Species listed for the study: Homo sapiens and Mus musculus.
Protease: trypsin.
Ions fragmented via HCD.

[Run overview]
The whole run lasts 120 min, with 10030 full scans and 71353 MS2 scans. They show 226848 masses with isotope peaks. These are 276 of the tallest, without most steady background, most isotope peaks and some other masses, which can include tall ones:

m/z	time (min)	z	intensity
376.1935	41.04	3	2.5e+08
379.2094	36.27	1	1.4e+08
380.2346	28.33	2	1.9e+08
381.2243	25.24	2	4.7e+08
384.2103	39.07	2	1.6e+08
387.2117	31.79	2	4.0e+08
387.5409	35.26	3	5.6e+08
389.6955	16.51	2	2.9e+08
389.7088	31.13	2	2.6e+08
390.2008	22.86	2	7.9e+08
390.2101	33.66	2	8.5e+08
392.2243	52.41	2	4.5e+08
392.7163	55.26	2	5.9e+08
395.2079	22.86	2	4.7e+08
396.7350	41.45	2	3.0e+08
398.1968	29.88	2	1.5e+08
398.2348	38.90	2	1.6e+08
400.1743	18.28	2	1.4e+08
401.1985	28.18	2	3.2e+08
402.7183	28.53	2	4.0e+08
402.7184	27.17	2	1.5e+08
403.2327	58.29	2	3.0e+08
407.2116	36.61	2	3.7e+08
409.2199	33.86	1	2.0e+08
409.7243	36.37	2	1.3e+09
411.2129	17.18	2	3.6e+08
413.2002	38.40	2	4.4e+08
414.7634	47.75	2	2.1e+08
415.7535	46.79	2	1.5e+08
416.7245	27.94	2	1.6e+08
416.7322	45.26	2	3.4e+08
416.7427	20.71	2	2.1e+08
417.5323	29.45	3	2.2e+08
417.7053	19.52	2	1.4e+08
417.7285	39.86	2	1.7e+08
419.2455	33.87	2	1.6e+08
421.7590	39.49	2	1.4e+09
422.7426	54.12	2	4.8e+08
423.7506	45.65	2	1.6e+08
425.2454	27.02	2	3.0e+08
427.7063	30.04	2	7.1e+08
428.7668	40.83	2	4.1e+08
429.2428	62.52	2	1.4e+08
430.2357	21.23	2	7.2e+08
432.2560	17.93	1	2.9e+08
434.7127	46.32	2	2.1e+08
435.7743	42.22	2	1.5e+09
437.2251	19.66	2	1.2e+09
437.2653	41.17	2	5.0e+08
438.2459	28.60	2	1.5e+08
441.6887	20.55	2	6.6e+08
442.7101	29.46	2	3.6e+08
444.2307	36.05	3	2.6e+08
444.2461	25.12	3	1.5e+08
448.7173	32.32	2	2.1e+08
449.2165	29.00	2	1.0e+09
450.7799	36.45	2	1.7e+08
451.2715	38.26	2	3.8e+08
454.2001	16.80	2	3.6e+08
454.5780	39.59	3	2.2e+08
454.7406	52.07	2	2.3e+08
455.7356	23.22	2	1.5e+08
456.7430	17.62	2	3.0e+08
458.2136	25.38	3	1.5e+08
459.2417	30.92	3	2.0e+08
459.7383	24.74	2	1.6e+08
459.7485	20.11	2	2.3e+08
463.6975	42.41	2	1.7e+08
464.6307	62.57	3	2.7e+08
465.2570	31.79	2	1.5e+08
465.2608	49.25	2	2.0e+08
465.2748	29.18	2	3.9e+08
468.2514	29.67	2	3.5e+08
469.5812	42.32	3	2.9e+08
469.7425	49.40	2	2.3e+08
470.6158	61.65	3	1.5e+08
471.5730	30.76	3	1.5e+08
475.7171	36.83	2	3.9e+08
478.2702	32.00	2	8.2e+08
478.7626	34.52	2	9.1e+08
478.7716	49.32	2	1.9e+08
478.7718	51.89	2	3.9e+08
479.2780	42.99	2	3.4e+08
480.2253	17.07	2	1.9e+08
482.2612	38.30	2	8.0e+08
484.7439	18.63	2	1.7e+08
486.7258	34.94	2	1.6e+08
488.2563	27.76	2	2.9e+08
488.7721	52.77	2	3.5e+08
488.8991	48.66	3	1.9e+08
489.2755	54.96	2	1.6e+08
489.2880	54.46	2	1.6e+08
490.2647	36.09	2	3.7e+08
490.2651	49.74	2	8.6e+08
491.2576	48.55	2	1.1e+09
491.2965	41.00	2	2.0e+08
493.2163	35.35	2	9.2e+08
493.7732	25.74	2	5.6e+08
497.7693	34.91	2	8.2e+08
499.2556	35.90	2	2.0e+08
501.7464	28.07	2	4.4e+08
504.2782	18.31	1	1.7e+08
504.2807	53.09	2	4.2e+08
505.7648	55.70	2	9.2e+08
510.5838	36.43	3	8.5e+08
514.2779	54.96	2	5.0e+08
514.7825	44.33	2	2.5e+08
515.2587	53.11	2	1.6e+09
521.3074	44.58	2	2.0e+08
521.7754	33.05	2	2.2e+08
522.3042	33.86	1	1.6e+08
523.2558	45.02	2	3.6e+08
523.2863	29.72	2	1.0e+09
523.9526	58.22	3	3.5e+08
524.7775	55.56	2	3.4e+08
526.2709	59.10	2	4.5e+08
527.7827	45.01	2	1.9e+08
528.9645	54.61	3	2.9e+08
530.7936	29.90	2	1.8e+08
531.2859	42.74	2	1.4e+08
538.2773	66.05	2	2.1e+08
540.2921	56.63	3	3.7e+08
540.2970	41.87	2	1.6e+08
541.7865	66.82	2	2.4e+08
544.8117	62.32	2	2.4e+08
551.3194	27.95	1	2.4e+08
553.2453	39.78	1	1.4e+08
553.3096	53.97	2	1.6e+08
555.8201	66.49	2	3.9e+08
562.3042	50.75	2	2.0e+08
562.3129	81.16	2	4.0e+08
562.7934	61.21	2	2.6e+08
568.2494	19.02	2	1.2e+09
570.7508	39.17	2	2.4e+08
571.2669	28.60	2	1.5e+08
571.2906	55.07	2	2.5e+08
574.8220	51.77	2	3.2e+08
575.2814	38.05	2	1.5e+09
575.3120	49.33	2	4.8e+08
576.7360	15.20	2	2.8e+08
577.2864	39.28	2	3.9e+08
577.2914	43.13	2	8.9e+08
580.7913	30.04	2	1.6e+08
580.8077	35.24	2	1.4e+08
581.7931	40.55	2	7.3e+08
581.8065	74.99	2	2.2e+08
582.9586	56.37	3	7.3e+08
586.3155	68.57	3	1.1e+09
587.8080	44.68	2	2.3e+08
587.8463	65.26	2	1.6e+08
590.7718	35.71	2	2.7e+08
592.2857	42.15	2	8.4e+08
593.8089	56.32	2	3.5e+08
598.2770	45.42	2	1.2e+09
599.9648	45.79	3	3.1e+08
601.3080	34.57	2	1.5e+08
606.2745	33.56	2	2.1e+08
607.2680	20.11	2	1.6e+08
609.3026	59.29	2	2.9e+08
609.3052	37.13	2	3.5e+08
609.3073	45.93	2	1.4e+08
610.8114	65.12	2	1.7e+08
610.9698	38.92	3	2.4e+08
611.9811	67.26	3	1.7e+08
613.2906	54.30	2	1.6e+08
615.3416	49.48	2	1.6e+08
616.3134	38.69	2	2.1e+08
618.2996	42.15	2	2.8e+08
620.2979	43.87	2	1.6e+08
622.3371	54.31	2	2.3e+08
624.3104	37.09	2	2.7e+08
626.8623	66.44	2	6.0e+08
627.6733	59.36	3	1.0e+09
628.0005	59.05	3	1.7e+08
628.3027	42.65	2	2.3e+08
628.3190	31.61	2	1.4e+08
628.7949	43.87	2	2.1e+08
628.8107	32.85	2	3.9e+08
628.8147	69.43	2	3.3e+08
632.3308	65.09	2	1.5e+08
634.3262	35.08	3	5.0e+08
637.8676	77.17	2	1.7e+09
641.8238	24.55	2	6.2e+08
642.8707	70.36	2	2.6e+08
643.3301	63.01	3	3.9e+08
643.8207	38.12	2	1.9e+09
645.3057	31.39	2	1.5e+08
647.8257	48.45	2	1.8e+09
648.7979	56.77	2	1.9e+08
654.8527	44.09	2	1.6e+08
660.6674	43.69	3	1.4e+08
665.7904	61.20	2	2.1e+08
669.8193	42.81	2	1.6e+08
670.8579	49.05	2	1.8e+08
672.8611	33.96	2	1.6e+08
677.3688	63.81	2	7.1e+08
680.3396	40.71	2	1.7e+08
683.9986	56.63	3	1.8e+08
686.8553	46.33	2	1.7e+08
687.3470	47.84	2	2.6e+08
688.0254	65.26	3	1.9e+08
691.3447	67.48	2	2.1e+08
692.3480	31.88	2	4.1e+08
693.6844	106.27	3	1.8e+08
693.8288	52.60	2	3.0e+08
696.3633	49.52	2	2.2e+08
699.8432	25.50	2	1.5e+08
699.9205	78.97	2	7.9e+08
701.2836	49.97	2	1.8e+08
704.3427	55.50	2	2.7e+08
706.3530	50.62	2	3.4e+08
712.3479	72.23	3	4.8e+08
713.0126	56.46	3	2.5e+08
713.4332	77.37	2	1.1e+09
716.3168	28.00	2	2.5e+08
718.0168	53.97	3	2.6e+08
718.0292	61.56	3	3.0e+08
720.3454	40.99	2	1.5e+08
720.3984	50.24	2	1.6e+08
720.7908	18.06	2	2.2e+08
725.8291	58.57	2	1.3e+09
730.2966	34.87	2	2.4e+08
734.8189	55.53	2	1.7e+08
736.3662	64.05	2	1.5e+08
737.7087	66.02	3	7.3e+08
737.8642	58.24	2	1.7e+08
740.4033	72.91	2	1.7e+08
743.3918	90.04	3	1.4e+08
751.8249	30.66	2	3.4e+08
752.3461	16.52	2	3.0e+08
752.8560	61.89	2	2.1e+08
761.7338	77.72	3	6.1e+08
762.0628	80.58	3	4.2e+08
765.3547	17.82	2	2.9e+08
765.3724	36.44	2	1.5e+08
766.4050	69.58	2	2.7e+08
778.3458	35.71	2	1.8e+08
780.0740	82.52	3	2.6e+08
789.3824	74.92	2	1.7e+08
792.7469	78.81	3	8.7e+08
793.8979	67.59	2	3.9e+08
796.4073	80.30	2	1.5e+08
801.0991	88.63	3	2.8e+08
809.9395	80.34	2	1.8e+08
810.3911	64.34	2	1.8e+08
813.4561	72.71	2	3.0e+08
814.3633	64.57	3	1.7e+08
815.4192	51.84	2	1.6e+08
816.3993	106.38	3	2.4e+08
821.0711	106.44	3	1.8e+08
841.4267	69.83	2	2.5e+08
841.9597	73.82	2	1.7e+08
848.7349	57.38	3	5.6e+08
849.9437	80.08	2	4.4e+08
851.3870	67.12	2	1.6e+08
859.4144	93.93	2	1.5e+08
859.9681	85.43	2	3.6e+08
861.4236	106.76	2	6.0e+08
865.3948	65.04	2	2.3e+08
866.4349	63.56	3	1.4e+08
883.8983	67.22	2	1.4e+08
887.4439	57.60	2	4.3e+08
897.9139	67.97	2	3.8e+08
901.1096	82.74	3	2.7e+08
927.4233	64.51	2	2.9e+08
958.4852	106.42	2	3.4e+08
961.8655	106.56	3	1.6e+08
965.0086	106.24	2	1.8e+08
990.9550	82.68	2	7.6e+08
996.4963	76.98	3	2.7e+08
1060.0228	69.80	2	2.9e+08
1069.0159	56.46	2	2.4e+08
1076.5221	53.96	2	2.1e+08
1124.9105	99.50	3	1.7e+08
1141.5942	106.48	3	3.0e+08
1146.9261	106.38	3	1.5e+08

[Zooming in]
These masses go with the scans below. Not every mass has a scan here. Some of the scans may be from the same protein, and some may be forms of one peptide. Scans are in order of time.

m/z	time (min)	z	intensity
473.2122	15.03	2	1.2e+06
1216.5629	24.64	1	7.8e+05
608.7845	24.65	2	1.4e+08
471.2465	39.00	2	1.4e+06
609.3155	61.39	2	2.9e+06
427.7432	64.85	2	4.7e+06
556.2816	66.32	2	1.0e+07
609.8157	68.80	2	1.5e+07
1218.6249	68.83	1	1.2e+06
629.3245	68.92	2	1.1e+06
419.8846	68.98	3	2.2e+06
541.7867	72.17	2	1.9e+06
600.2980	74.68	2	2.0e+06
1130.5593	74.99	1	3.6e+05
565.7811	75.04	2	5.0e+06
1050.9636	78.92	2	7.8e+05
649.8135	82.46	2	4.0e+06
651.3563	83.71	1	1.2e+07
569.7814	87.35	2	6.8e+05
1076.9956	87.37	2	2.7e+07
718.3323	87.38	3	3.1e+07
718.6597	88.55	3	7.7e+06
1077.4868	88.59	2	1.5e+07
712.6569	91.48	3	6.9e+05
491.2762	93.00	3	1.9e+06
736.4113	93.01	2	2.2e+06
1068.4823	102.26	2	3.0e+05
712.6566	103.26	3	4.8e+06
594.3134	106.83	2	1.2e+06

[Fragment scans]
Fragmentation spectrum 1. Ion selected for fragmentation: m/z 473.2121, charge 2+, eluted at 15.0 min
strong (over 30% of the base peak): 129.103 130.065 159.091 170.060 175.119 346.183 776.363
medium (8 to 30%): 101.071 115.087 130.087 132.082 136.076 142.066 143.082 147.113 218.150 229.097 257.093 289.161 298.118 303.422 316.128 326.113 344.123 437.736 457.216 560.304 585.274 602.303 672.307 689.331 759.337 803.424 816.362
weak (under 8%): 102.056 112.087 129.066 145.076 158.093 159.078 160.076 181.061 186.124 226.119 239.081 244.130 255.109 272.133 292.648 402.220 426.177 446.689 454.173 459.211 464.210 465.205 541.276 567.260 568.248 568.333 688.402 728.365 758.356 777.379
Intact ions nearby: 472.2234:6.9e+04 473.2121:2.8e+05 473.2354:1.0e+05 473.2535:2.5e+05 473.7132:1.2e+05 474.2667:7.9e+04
Matched peaks: none made
Potential peptides: none found

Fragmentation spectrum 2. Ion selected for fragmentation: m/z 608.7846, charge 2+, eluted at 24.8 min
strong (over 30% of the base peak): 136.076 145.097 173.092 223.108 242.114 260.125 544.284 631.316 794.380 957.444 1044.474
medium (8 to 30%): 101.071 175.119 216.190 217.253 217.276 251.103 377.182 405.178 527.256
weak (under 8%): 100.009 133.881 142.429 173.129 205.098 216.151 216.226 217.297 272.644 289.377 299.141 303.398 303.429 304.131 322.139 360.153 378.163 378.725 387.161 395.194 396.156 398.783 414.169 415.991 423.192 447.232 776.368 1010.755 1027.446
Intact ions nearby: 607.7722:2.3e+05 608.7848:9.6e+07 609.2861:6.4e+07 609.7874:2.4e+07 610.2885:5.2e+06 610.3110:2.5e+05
Matched peaks:
101.071	immonium Q
136.076	immonium Y
145.097	a2+
173.092	b2+
175.119	y1+
223.108	SY-CO internal
242.114	b3-H2O+
251.103	SY internal
260.125	b3+
272.644	y5++
304.131	ASY-H2O internal
322.139	ASY internal
395.194	a4+
396.156	SYY-H2O internal
405.178	b4-H2O+
414.169	SYY internal
423.192	b4+
447.232	y4+
527.256	y5-NH3+
544.284	y5+
631.316	y6+
776.368	y7-H2O+
794.380	y7+
957.444	y8+
1027.446	y9-NH3+
1044.474	y9+
Potential peptides:
#1 TASYYSPSGQR 99%
Protein: Intelectin-1a (Itln1, O88310, Mus musculus)

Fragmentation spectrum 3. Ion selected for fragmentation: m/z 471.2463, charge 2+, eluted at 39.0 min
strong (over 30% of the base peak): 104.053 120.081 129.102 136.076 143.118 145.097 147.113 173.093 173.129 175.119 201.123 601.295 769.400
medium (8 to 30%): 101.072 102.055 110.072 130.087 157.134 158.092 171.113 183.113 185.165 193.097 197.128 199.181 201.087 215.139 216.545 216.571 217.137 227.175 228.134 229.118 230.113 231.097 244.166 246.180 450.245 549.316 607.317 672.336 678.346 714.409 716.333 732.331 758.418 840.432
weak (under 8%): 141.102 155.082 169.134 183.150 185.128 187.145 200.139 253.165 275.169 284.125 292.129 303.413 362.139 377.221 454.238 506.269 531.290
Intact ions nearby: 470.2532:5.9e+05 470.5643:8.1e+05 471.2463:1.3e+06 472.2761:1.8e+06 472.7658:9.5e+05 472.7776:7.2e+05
Matched peaks:
101.072	immonium Q
120.081	immonium F
136.076	immonium Y
145.097	a2+
155.082	b2-H2O+
158.092	y1-NH3+
173.093	b2+
175.119	y1+
230.113	b3+
292.129	AGY internal
450.245	y3+
549.316	y4+
769.400	y6+
840.432	y7+
Potential peptides:
#1 TAGYVQFR 99%
Protein: Intelectin-1a (Itln1, O88310, Mus musculus) (or a close relative)

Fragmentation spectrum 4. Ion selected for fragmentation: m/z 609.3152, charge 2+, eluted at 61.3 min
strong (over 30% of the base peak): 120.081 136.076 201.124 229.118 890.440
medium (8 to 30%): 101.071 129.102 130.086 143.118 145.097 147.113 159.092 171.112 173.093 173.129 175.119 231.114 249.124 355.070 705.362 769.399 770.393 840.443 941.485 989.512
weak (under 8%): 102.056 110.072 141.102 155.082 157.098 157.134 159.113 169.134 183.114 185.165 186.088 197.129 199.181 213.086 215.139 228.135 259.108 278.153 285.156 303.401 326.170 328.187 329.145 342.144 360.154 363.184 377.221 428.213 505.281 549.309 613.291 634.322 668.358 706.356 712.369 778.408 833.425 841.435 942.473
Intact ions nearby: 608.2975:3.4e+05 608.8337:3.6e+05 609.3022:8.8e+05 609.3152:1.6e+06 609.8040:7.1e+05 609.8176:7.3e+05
Matched peaks:
101.071	a1+
120.081	immonium F
136.076	immonium Y
175.119	y1+
259.108	b2-NH3+
360.154	b3-NH3+
549.309	y4+
712.369	y5+
769.399	y6+
840.443	y7+
941.485	y8+
Potential peptides:
#1 QFTAGYVQFR via the M+1 peak 90%
Protein: a variant or close relative of Intelectin-1a (Itln1, O88310, Mus musculus)

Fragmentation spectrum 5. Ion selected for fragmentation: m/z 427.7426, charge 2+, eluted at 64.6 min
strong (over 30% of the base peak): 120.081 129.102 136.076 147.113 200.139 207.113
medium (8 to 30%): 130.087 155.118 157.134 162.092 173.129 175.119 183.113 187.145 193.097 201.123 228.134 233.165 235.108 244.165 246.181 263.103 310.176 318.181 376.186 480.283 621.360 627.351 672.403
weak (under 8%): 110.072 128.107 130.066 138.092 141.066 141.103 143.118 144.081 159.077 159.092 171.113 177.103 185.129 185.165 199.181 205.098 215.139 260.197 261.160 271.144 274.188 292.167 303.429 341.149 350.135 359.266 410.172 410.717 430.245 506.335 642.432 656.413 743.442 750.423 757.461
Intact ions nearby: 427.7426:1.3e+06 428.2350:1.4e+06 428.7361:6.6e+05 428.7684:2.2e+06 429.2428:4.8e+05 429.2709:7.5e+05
Matched peaks:
120.081	immonium F
129.102	y1-H2O+
130.087	y1-NH3+
136.076	immonium Y
147.113	y1+
200.139	a2+
228.134	b2+
292.167	y2-H2O+
310.176	y2+
318.181	LFG internal
480.283	y4+
627.351	y5+
Potential peptides:
#1 NLFGLYK 95%
Protein: Intelectin-1a (Itln1, O88310, Mus musculus)

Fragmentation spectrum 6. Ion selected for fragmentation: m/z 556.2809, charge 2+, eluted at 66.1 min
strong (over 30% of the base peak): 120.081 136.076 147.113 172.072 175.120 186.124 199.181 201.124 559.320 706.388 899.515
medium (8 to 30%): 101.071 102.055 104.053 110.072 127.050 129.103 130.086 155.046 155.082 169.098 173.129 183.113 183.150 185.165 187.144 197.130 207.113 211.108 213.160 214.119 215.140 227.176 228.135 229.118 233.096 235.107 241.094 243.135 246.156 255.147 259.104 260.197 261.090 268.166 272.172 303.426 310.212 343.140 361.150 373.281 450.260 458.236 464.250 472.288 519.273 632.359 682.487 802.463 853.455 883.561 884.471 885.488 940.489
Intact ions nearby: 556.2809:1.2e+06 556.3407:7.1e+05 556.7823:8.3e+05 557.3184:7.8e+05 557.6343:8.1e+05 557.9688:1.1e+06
Matched peaks:
120.081	immonium F
155.046	b2-NH3+
172.072	b2+
175.120	y1+
241.094	b3-H2O+
255.147	y2-NH3+
259.104	b3+
272.172	y2+
472.288	y4+
559.320	y5+
706.388	y6+
853.455	y7+
940.489	y8+
Potential peptides:
#1 GNSFFSSLPR 99%
Protein: Intelectin-1a (Itln1, O88310, Mus musculus) (or a close relative)

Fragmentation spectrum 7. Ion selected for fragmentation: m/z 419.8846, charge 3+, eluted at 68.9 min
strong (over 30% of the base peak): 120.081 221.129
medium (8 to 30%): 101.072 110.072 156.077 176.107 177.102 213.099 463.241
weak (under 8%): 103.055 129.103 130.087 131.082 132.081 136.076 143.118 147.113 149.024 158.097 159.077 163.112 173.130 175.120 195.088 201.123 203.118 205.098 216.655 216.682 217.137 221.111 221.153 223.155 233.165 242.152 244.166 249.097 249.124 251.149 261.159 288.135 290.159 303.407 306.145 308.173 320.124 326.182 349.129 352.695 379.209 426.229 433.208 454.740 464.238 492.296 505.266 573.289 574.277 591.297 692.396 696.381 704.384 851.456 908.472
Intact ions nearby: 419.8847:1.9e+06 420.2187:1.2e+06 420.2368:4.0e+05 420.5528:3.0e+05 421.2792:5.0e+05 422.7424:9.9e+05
Matched peaks:
101.072	immonium Q
110.072	immonium H
120.081	immonium F
131.082	TG-CO internal
156.077	y1+
159.077	TG internal
177.102	GF-CO internal
195.088	y2-H2O+
205.098	GF internal
213.099	y2+
221.129	a2+
223.155	HL-CO internal
233.165	FL-CO internal
242.152	LQ internal
249.124	b2+
251.149	HL internal
261.159	FL internal
288.135	FTG-H2O internal
306.145	FTG internal
308.173	y3-H2O+
326.182	y3+
352.695	y6++
379.209	LQH internal
426.229	y7++
454.740	y8++
463.241	y4+
492.296	LQHL internal
505.266	y9++
574.277	y5-NH3+
591.297	y5+
704.384	y6+
851.456	y7+
908.472	y8+
Potential peptides:
#1 TFTGFLQHLGH 99%
Protein: Intelectin-1a (Itln1, O88310, Mus musculus)

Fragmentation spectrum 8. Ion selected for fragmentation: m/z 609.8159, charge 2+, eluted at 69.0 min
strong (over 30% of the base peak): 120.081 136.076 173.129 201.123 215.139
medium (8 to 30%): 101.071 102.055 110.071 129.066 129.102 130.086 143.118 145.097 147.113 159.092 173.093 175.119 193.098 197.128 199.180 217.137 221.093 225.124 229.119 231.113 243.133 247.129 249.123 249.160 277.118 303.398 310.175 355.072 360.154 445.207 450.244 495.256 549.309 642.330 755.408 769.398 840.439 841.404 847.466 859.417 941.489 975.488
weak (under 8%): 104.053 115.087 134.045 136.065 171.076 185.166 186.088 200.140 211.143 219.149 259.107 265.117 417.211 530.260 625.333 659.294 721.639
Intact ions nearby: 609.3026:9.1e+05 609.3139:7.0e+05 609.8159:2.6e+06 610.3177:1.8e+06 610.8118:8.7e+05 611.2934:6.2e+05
Matched peaks:
101.071	a1+
120.081	immonium F
136.076	immonium Y
175.119	y1+
259.107	b2-NH3+
360.154	b3-NH3+
450.244	y3+
549.309	y4+
769.398	y6+
840.439	y7+
941.489	y8+
Potential peptides:
#1 QFTAGYVQFR via the M+2 peak 90%
Protein: a variant or close relative of Intelectin-1a (Itln1, O88310, Mus musculus)

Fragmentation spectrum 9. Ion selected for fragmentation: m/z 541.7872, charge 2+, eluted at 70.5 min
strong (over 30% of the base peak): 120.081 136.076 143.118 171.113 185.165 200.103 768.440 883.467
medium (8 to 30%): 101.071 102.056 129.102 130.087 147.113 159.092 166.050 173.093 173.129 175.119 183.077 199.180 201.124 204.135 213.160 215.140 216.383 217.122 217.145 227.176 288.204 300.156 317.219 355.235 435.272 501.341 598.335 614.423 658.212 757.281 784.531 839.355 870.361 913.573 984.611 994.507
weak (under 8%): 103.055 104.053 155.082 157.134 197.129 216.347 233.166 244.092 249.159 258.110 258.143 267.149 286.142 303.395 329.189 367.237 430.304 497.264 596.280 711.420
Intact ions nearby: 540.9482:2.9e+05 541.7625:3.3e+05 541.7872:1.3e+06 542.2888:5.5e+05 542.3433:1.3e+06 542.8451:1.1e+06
Matched peaks:
101.071	immonium Q
120.081	immonium F
136.076	immonium Y
175.119	y1+
183.077	b2-NH3+
200.103	b2+
286.142	DGL internal
288.204	y2+
435.272	y3+
497.264	y8-H2O++
598.335	y4+
711.420	y5+
768.440	y6+
883.467	y7+
994.507	y8-NH3+
Potential peptides:
#1 AQDGLYFLR 99%
Protein: Intelectin-1a (Itln1, O88310, Mus musculus) (or a close relative)

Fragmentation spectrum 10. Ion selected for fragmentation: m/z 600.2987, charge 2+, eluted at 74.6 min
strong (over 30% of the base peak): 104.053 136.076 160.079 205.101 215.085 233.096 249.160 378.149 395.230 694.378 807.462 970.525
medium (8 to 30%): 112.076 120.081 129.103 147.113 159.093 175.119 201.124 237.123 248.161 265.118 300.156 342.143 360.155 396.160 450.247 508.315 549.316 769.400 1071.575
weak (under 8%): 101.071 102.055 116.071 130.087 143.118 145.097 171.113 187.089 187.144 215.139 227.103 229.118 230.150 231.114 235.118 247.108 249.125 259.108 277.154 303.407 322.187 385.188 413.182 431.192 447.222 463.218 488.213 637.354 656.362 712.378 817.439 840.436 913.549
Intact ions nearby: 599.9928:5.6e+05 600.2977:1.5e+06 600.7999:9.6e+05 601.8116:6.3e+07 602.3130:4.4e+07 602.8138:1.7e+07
Against scan 3, this peptide measures about 258.10 Da heavier. Recurring here: that scan's y1+, y3+, y4+, y6+ and y7+. Shifted by that mass: that scan's b2+ to 431.192 (b4+ here), b3+ to 488.213 (b5+ here).
Matched peaks:
101.071	immonium Q
120.081	immonium F
136.076	immonium Y
175.119	y1+
231.114	a2+
259.108	b2+
322.187	y2+
342.143	b3-H2O+
360.155	b3+
413.182	b4-H2O+
431.192	b4+
450.247	y3+
488.213	b5+
549.316	y4+
712.378	y5+
769.400	y6+
840.436	y7+
Potential peptides:
#1 [-17.0265]-QFTAGYVQFR 99%
Protein: a variant or close relative of Intelectin-1a (Itln1, O88310, Mus musculus)

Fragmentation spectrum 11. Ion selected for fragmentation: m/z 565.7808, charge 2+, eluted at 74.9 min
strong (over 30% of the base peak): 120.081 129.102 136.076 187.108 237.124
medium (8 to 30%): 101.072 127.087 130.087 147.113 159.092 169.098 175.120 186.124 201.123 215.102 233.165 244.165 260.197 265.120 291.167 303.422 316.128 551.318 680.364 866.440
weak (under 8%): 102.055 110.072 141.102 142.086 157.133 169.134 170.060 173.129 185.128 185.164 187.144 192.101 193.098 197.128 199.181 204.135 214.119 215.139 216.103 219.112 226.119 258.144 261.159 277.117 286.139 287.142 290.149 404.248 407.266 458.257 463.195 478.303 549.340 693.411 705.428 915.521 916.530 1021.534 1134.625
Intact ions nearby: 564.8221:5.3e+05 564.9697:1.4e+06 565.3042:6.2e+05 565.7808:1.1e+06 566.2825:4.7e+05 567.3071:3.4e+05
Matched peaks:
102.055	immonium E
120.081	immonium F
129.102	y1-H2O+
130.087	y1-NH3+
136.076	immonium Y
147.113	y1+
159.092	immonium W
173.129	LS-CO internal
186.124	y2-H2O+
187.108	y2-NH3+
201.123	LS internal
204.135	y2+
233.165	FL-CO internal
237.124	a2+
258.144	LSG internal
261.159	FL internal
265.120	b2+
277.117	EF internal
291.167	y3+
316.128	WE internal
404.248	y4+
463.195	WEF internal
551.318	y5+
680.364	y6+
866.440	y7+
Potential peptides:
#1 TYWEFLSGK 99%
Protein: Cobalamin binding intrinsic factor (Cblif, P52787, Mus musculus)

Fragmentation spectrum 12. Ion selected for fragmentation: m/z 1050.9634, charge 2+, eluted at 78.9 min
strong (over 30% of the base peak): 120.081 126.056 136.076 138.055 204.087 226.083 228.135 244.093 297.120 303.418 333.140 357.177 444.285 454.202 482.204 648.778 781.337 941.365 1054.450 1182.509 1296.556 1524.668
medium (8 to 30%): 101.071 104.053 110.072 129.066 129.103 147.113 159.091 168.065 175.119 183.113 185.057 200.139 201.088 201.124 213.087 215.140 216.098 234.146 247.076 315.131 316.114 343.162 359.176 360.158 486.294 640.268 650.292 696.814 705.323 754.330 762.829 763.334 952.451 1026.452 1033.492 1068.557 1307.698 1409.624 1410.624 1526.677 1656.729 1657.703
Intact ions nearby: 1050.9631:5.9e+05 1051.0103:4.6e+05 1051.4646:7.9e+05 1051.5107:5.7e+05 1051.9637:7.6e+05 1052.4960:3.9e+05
Matched peaks:
101.071	immonium Q
104.053	immonium M
110.072	immonium H
201.088	y2-H2O+
315.131	y3-H2O+
316.114	y3-NH3+
333.140	y3+
343.162	NLD internal
357.177	LNE internal
359.176	MLN internal
360.158	LDM internal
482.204	b5+
640.268	b12-NH3++
648.778	b12++
650.292	b7+
696.814	b13-NH3++
705.323	b13++
754.330	b14-NH3++
762.829	b14++
763.334	b8-H2O+
781.337	b8+
941.365	b9+
1026.452	a10+
1054.450	b10+
1182.509	b11+
1296.556	b12+
1409.624	b13+
1410.624	b13+ isotope
1524.668	b14+
Potential peptides:
#1 DGTAHPAMC[+57.0215]LQNLDMLNEA 99%
Protein: Acylcarnitine hydrolase (Ces2c, Q91WG0, Mus musculus)

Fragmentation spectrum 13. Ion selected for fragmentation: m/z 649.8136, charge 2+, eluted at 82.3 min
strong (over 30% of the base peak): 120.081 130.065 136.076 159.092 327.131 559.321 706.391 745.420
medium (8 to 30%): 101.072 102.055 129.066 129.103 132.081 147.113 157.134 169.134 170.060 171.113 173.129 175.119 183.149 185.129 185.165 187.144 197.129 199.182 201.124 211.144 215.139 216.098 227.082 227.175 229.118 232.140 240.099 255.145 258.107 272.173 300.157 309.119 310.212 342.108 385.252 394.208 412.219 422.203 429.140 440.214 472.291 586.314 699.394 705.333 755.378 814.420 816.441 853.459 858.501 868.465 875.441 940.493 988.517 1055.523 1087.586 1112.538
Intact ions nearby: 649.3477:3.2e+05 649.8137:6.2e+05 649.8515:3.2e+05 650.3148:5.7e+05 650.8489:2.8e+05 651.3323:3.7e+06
Relative to scan 6, this peptide measures about 187.07 Da heavier. Shared peaks include scan 6's y1+, y2+, y4+, y5+, y6+, y7+ and y8+.
Matched peaks:
120.081	immonium F
159.092	immonium W
175.119	y1+
255.145	y2-NH3+
272.173	y2+
342.108	b3-NH3+
385.252	y3+
429.140	b4-NH3+
472.291	y4+
559.321	y5+
706.391	y6+
853.459	y7+
940.493	y8+
1055.523	y9+
1112.538	y10+
Potential peptides:
#1 WGN[+0.9840]SFFSSLPR 99%
Protein: Intelectin-1a (Itln1, O88310, Mus musculus) (or a close relative)

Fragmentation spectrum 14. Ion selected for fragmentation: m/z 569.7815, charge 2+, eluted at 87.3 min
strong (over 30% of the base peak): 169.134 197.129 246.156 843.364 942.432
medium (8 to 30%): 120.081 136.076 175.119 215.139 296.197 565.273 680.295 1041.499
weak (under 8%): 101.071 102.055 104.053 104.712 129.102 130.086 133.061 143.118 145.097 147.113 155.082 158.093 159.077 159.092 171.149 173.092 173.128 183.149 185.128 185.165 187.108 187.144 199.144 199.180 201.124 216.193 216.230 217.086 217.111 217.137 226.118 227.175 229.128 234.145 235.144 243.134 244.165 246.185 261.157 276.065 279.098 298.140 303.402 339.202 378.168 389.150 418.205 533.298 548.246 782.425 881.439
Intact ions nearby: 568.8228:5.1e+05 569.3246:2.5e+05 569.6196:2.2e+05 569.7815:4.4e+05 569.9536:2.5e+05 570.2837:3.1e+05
Matched peaks:
120.081	immonium F
136.076	immonium Y
158.093	y1-NH3+
169.134	a2+
171.149	VV-CO internal
175.119	y1+
197.129	b2+
199.144	VV internal
229.128	y2-NH3+
246.156	y2+
279.098	YD internal
296.197	b3+
378.168	VYD internal
418.205	y4+
548.246	y5-NH3+
565.273	y5+
680.295	y6+
843.364	y7+
942.432	y8+
1041.499	y9+
Potential peptides:
#1 PVVYDFGDAR 99%
Protein: Intelectin-1a (Itln1, O88310, Mus musculus)

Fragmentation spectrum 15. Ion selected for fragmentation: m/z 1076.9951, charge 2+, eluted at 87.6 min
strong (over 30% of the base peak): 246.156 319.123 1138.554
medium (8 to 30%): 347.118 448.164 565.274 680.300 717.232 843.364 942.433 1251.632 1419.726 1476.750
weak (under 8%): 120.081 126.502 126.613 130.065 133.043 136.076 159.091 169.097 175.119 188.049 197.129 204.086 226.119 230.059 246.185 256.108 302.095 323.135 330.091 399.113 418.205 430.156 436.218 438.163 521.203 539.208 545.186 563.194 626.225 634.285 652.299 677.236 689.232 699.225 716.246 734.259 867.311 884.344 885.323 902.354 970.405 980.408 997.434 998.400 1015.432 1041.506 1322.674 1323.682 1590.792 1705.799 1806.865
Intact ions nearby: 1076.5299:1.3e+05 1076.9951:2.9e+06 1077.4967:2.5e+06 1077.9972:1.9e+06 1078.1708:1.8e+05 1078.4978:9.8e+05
Against scan 14, the neutral mass is about 1014.43 Da heavier. The two peak together, so the shorter may have broken off the longer in the ion source. The peaks in common include that scan's y1+, y2+, y4+, y5+, y6+, y7+, y8+ and y9+.
Matched peaks:
120.081	immonium F
133.043	a1+
136.076	immonium Y
159.091	immonium W
169.097	PA internal
175.119	y1+
197.129	PV internal
226.119	GPA internal
246.156	y2+
319.123	a2+
347.118	b2+
418.205	y4+
430.156	b3-H2O+
448.164	b3+
545.186	b4-H2O+
563.194	b4+
565.274	y5+
677.236	b5+
680.300	y6+
716.246	b6-H2O+
717.232	b6-NH3+
734.259	b6+
843.364	y7+
884.344	b8-H2O+
885.323	b8-NH3+
902.354	b8+
942.433	y8+
998.400	b9-NH3+
1015.432	b9+
1041.506	y9+
1138.554	y10+
1251.632	y11+
1322.674	y12+
1323.682	y12+ isotope
1419.726	y13+
1476.750	y14+
1590.792	y15+
1806.865	y17+
Potential peptides:
#1 C[+57.0215]WTDNGPALPVVYDFGDAR 99%
Protein: Intelectin-1a (Itln1, O88310, Mus musculus)

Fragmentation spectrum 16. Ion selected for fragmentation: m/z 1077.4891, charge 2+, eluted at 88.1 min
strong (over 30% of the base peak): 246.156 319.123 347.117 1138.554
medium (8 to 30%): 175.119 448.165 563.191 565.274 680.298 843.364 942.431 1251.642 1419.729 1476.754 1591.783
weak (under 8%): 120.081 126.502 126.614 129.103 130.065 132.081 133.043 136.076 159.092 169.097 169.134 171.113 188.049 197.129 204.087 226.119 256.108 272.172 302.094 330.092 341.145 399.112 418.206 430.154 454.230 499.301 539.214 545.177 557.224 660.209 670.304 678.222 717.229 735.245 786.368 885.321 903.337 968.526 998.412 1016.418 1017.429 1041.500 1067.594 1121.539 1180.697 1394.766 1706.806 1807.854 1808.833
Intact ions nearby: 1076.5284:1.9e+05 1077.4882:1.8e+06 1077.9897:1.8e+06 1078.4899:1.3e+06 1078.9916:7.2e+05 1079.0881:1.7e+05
Against scan 15, this peptide measures about 0.99 Da heavier. The peaks in common include scan 15's y6+, y7+, y8+, y9+, y10+, y11+, y13+ and y14+. Moved by the same mass: that scan's b5+ to 678.222, b6+ to 735.245, b8+ to 903.337, b9+ to 1016.418, y15+ to 1591.783.
Matched peaks:
120.081	immonium F
133.043	a1+
136.076	immonium Y
159.092	immonium W
169.097	PA internal
169.134	PV-CO internal
175.119	y1+
197.129	PV internal
226.119	GPA internal
246.156	y2+
319.123	a2+
341.145	N[+0.9840]GPA internal
347.117	b2+
418.206	y4+
430.154	b3-H2O+
448.165	b3+
545.177	b4-H2O+
563.191	b4+
565.274	y5+
660.209	b5-H2O+
678.222	b5+
680.298	y6+
717.229	b6-H2O+
735.245	b6+
843.364	y7+
885.321	b8-H2O+
903.337	b8+
942.431	y8+
998.412	b9-H2O+
1016.418	b9+
1017.429	b9+ isotope
1041.500	y9+
1121.539	y10-NH3+
1138.554	y10+
1251.642	y11+
1419.729	y13+
1476.754	y14+
1591.783	y15+
1706.806	y16+
1807.854	y17+
Potential peptides:
#1 C[+57.0215]WTDN[+0.9840]GPALPVVYDFGDAR 99%
Protein: Intelectin-1a (Itln1, O88310, Mus musculus)

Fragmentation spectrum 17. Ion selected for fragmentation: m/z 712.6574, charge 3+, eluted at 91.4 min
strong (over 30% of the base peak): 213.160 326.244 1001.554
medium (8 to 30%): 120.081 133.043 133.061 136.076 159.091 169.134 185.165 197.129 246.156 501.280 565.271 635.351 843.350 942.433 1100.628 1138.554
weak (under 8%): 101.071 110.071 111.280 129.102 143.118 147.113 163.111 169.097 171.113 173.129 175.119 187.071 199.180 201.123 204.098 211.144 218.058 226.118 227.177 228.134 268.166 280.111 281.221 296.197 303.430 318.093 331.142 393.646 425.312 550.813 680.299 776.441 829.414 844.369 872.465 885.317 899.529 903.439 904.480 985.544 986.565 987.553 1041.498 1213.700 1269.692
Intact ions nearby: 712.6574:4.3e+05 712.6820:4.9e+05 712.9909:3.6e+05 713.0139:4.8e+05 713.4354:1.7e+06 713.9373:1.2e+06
Relative to scan 15, this peptide measures about 17.03 Da lighter. Shared peaks include scan 15's y1+, y2+, y5+, y6+, y7+, y8+, y9+ and y10+. Shifted by that mass: that scan's b8+ to 885.317.
Matched peaks:
120.081	immonium F
133.043	a1+
136.076	immonium Y
159.091	immonium W
175.119	y1+
226.118	GPA internal
246.156	y2+
296.197	PVV internal
565.271	y5+
680.299	y6+
843.350	y7+
885.317	b8+
942.433	y8+
1041.498	y9+
1138.554	y10+
Potential peptides:
#1 C[+57.0215]WTDN[-17.0265]GPALPVVYDFGDAR 65%
Protein: Intelectin-1a (Itln1, O88310, Mus musculus), if the peptide is right

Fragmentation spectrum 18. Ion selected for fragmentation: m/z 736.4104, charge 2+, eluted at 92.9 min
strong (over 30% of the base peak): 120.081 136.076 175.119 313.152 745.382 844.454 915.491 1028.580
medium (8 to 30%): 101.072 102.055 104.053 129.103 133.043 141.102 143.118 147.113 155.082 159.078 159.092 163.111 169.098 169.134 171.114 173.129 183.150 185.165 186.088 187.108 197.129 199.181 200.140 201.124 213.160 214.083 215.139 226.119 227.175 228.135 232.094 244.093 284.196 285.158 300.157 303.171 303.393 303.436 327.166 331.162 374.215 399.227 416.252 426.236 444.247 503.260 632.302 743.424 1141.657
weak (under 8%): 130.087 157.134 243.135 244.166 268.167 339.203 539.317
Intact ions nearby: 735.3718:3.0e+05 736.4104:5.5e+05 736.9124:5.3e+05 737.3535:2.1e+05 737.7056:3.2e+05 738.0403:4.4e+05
Matched peaks:
101.072	immonium Q
102.055	immonium E
143.118	AV-CO internal
169.098	SV-H2O internal
171.114	AV internal
175.119	y1+
185.165	VL-CO internal
187.108	SV internal
199.181	LL-CO internal
213.160	VL internal
214.083	b3-H2O+
215.139	LE-CO internal
227.175	LL internal
232.094	b3+
243.135	LE internal
284.196	LAV internal
313.152	b4-H2O+
331.162	b4+
374.215	y3+
416.252	a5+
426.236	b5-H2O+
444.247	b5+
503.260	y4+
539.317	b6-H2O+
632.302	y5+
745.382	y6+
844.454	y7+
915.491	y8+
1028.580	y9+
1141.657	y10+
Potential peptides:
#1 SGSVLLAVLEEAQR 99%
Protein: Cobalamin binding intrinsic factor (Cblif, P52787, Mus musculus)

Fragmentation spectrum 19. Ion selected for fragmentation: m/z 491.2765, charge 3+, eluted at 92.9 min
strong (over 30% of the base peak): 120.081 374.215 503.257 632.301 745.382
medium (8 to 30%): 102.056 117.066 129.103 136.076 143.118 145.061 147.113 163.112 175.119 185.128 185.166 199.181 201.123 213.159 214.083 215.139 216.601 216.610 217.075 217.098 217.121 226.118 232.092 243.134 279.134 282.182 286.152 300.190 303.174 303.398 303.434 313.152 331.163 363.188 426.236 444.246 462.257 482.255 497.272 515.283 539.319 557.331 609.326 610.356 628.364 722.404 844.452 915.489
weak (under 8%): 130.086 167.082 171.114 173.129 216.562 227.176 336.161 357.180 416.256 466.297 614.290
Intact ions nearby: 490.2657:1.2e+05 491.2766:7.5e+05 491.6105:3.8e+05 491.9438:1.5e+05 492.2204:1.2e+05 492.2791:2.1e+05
The same neutral mass as scan 18, at another charge and at about the same time. Shared peaks include scan 18's b5+, y1+, y3+, y4+, y5+, y6+, y7+ and y8+.
Matched peaks:
102.056	immonium E
117.066	a2+
143.118	AV-CO internal
145.061	b2+
171.114	AV internal
175.119	y1+
185.128	LA internal
185.166	VL-CO internal
199.181	LL-CO internal
213.159	VL internal
214.083	b3-H2O+
215.139	LE-CO internal
227.176	LL internal
232.092	b3+
243.134	LE internal
282.182	SVL-H2O internal
286.152	y2-NH3+
300.190	SVL internal
303.174	y2+
313.152	b4-H2O+
331.163	b4+
374.215	y3+
426.236	b5-H2O+
444.246	b5+
503.257	y4+
539.319	b6-H2O+
557.331	b6+
610.356	b7-H2O+
614.290	y5-H2O+
628.364	b7+
632.301	y5+
745.382	y6+
844.452	y7+
915.489	y8+
Potential peptides:
#1 SGSVLLAVLEEAQR 99%
Protein: Cobalamin binding intrinsic factor (Cblif, P52787, Mus musculus)

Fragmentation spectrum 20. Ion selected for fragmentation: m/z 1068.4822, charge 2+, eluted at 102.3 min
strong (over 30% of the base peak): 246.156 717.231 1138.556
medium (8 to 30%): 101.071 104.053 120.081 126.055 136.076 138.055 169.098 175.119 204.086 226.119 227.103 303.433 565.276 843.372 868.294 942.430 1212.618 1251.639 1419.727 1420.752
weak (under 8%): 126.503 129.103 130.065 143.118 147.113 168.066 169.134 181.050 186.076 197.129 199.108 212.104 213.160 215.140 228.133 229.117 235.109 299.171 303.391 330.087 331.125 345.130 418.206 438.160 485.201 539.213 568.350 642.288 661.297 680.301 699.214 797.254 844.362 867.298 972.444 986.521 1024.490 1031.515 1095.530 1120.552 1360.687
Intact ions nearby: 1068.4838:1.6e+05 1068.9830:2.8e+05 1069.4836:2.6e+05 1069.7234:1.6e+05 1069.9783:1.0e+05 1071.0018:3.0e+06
Relative to scan 15, this peptide measures about 17.03 Da lighter. Recurring here: that scan's y4+, y5+, y6+, y7+, y8+, y10+, y11+ and y13+. Moved by the same mass: scan 15's b2+ to 330.087, b6+ to 717.231.
Matched peaks:
120.081	immonium F
136.076	immonium Y
169.098	PA internal
169.134	PV-CO internal
175.119	y1+
197.129	PV internal
226.119	GPA internal
246.156	y2+
330.087	b2+
331.125	TDN internal
418.206	y4+
565.276	y5+
680.301	y6+
699.214	b6-H2O+
717.231	b6+
797.254	b7-NH3+
843.372	y7+
868.294	b8-NH3+
942.430	y8+
1120.552	y10-H2O+
1138.556	y10+
1251.639	y11+
1419.727	y13+
Potential peptides:
#1 C[+39.9949]WTDNGPALPVVYDFGDAR 70%
Protein: Intelectin-1a (Itln1, O88310, Mus musculus), if the peptide is right

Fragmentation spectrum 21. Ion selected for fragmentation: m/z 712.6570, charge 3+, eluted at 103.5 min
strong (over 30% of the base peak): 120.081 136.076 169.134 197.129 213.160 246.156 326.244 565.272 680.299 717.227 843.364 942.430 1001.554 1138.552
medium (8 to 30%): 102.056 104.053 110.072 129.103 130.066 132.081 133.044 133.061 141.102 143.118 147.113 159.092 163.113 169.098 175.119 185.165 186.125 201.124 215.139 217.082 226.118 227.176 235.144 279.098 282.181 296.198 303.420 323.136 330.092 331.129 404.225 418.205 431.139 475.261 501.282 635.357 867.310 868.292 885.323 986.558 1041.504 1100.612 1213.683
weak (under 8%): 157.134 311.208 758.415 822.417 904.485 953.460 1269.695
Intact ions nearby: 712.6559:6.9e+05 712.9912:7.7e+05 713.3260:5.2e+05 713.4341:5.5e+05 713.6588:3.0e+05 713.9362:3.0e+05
Compared with scan 15, the neutral mass is about 17.03 Da lighter. Shared peaks include scan 15's y2+, y4+, y5+, y6+, y7+, y8+, y9+ and y10+. Shifted by that mass: scan 15's b2+ to 330.092, b3+ to 431.139, b6+ to 717.227, b8+ to 885.323.
Matched peaks:
120.081	immonium F
136.076	immonium Y
141.102	PA-CO internal
159.092	immonium W
169.098	PA internal
169.134	PV-CO internal
175.119	y1+
197.129	PV internal
217.082	TD internal
226.118	GPA internal
246.156	y2+
279.098	YD internal
282.181	PAL internal
296.198	PVV internal
330.092	b2+
418.205	y4+
431.139	b3+
565.272	y5+
680.299	y6+
717.227	b6+
843.364	y7+
867.310	b8-H2O+
868.292	b8-NH3+
885.323	b8+
942.430	y8+
1041.504	y9+
1138.552	y10+
Potential peptides:
#1 C[+39.9949]WTDNGPALPVVYDFGDAR 75%
Protein: Intelectin-1a (Itln1, O88310, Mus musculus), if the peptide is right

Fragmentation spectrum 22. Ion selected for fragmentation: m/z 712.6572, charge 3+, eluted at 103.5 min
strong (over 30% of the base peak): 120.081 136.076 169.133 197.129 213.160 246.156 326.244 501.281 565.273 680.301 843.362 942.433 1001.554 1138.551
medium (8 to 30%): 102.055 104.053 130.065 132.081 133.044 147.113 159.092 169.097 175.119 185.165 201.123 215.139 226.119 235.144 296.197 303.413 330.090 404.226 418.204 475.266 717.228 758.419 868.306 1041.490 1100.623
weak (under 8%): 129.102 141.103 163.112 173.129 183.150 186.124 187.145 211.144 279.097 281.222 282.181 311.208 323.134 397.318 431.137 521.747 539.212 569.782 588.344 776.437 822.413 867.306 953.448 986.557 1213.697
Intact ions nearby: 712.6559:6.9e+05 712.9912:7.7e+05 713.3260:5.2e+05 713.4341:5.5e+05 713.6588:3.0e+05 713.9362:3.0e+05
Relative to scan 15, this peptide measures about 17.03 Da lighter. The peaks in common include scan 15's y2+, y4+, y5+, y6+, y7+, y8+, y9+ and y10+. Moved by the same mass: that scan's b2+ to 330.090, b3+ to 431.137, b6+ to 717.228.
Matched peaks:
120.081	immonium F
136.076	immonium Y
141.103	PA-CO internal
159.092	immonium W
169.097	PA internal
169.133	PV-CO internal
175.119	y1+
183.150	LP-CO internal
197.129	PV internal
211.144	LP internal
226.119	GPA internal
246.156	y2+
279.097	YD internal
282.181	PAL internal
296.197	PVV internal
330.090	b2+
418.204	y4+
431.137	b3+
565.273	y5+
569.782	y10++
680.301	y6+
717.228	b6+
843.362	y7+
867.306	b8-H2O+
942.433	y8+
1041.490	y9+
1138.551	y10+
Potential peptides:
#1 C[+39.9949]WTDNGPALPVVYDFGDAR 75%
Protein: Intelectin-1a (Itln1, O88310, Mus musculus), if the peptide is right

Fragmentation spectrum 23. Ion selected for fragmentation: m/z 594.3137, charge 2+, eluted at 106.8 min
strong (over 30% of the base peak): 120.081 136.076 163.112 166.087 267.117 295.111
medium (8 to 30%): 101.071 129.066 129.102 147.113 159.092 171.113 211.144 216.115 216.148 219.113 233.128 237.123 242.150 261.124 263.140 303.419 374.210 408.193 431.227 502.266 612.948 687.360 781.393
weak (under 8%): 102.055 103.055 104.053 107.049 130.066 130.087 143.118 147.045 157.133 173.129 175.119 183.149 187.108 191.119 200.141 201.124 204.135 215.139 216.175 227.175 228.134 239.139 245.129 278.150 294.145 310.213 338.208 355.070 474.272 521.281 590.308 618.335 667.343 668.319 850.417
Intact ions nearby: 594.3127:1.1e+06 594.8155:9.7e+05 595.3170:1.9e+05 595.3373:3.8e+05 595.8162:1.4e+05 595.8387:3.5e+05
Matched peaks: none made
Potential peptides: unidentified

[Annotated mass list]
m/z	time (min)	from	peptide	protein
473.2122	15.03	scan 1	unknown	-
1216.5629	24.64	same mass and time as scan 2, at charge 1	TASYYSPSGQR	Itln1
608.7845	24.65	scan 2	TASYYSPSGQR	Itln1
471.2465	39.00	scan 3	TAGYVQFR	Itln1 (or a close relative)
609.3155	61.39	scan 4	QFTAGYVQFR via the M+1 peak	a variant or close relative of Itln1
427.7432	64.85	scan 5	NLFGLYK	Itln1
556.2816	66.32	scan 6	GNSFFSSLPR	Itln1 (or a close relative)
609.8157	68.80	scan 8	QFTAGYVQFR via the M+2 peak	a variant or close relative of Itln1
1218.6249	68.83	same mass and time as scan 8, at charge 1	QFTAGYVQFR via the M+2 peak	a variant or close relative of Itln1
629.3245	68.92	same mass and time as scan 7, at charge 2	TFTGFLQHLGH	Itln1
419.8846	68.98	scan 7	TFTGFLQHLGH	Itln1
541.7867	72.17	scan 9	AQDGLYFLR	Itln1 (or a close relative)
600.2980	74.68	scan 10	[-17.0265]-QFTAGYVQFR	a variant or close relative of Itln1
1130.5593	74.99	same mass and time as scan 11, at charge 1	TYWEFLSGK	Cblif
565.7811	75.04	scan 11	TYWEFLSGK	Cblif
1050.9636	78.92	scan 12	DGTAHPAMC[+57.0215]LQNLDMLNEA	Ces2c
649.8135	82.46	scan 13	WGN[+0.9840]SFFSSLPR	Itln1 (or a close relative)
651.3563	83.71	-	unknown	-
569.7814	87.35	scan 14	PVVYDFGDAR	Itln1
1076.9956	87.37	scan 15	C[+57.0215]WTDNGPALPVVYDFGDAR	Itln1
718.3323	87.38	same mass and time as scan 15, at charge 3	C[+57.0215]WTDNGPALPVVYDFGDAR	Itln1
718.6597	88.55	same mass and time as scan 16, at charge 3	C[+57.0215]WTDN[+0.9840]GPALPVVYDFGDAR	Itln1
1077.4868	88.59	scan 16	C[+57.0215]WTDN[+0.9840]GPALPVVYDFGDAR	Itln1
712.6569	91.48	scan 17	C[+57.0215]WTDN[-17.0265]GPALPVVYDFGDAR (uncertain)	Itln1, if the peptide is right
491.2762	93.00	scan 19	SGSVLLAVLEEAQR	Cblif
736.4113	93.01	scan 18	SGSVLLAVLEEAQR	Cblif
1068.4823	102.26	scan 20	C[+39.9949]WTDNGPALPVVYDFGDAR (uncertain)	Itln1, if the peptide is right
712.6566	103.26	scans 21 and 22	C[+39.9949]WTDNGPALPVVYDFGDAR (uncertain)	Itln1, if the peptide is right
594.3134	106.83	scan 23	unknown	-

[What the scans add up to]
- Scans 2, 3, 4, 5, 6, 7, 8, 9, 10, 13, 14, 15 and 16: 10 peptides of Intelectin-1a (Itln1, O88310, Mus musculus) or of its close relatives. Scans 17, 20, 21 and 22 may belong here too.
- Scans 11, 18 and 19: 2 peptides of Cobalamin binding intrinsic factor (Cblif, P52787, Mus musculus). These scans cover residues 339-352 and 384-392 of its 417 residues.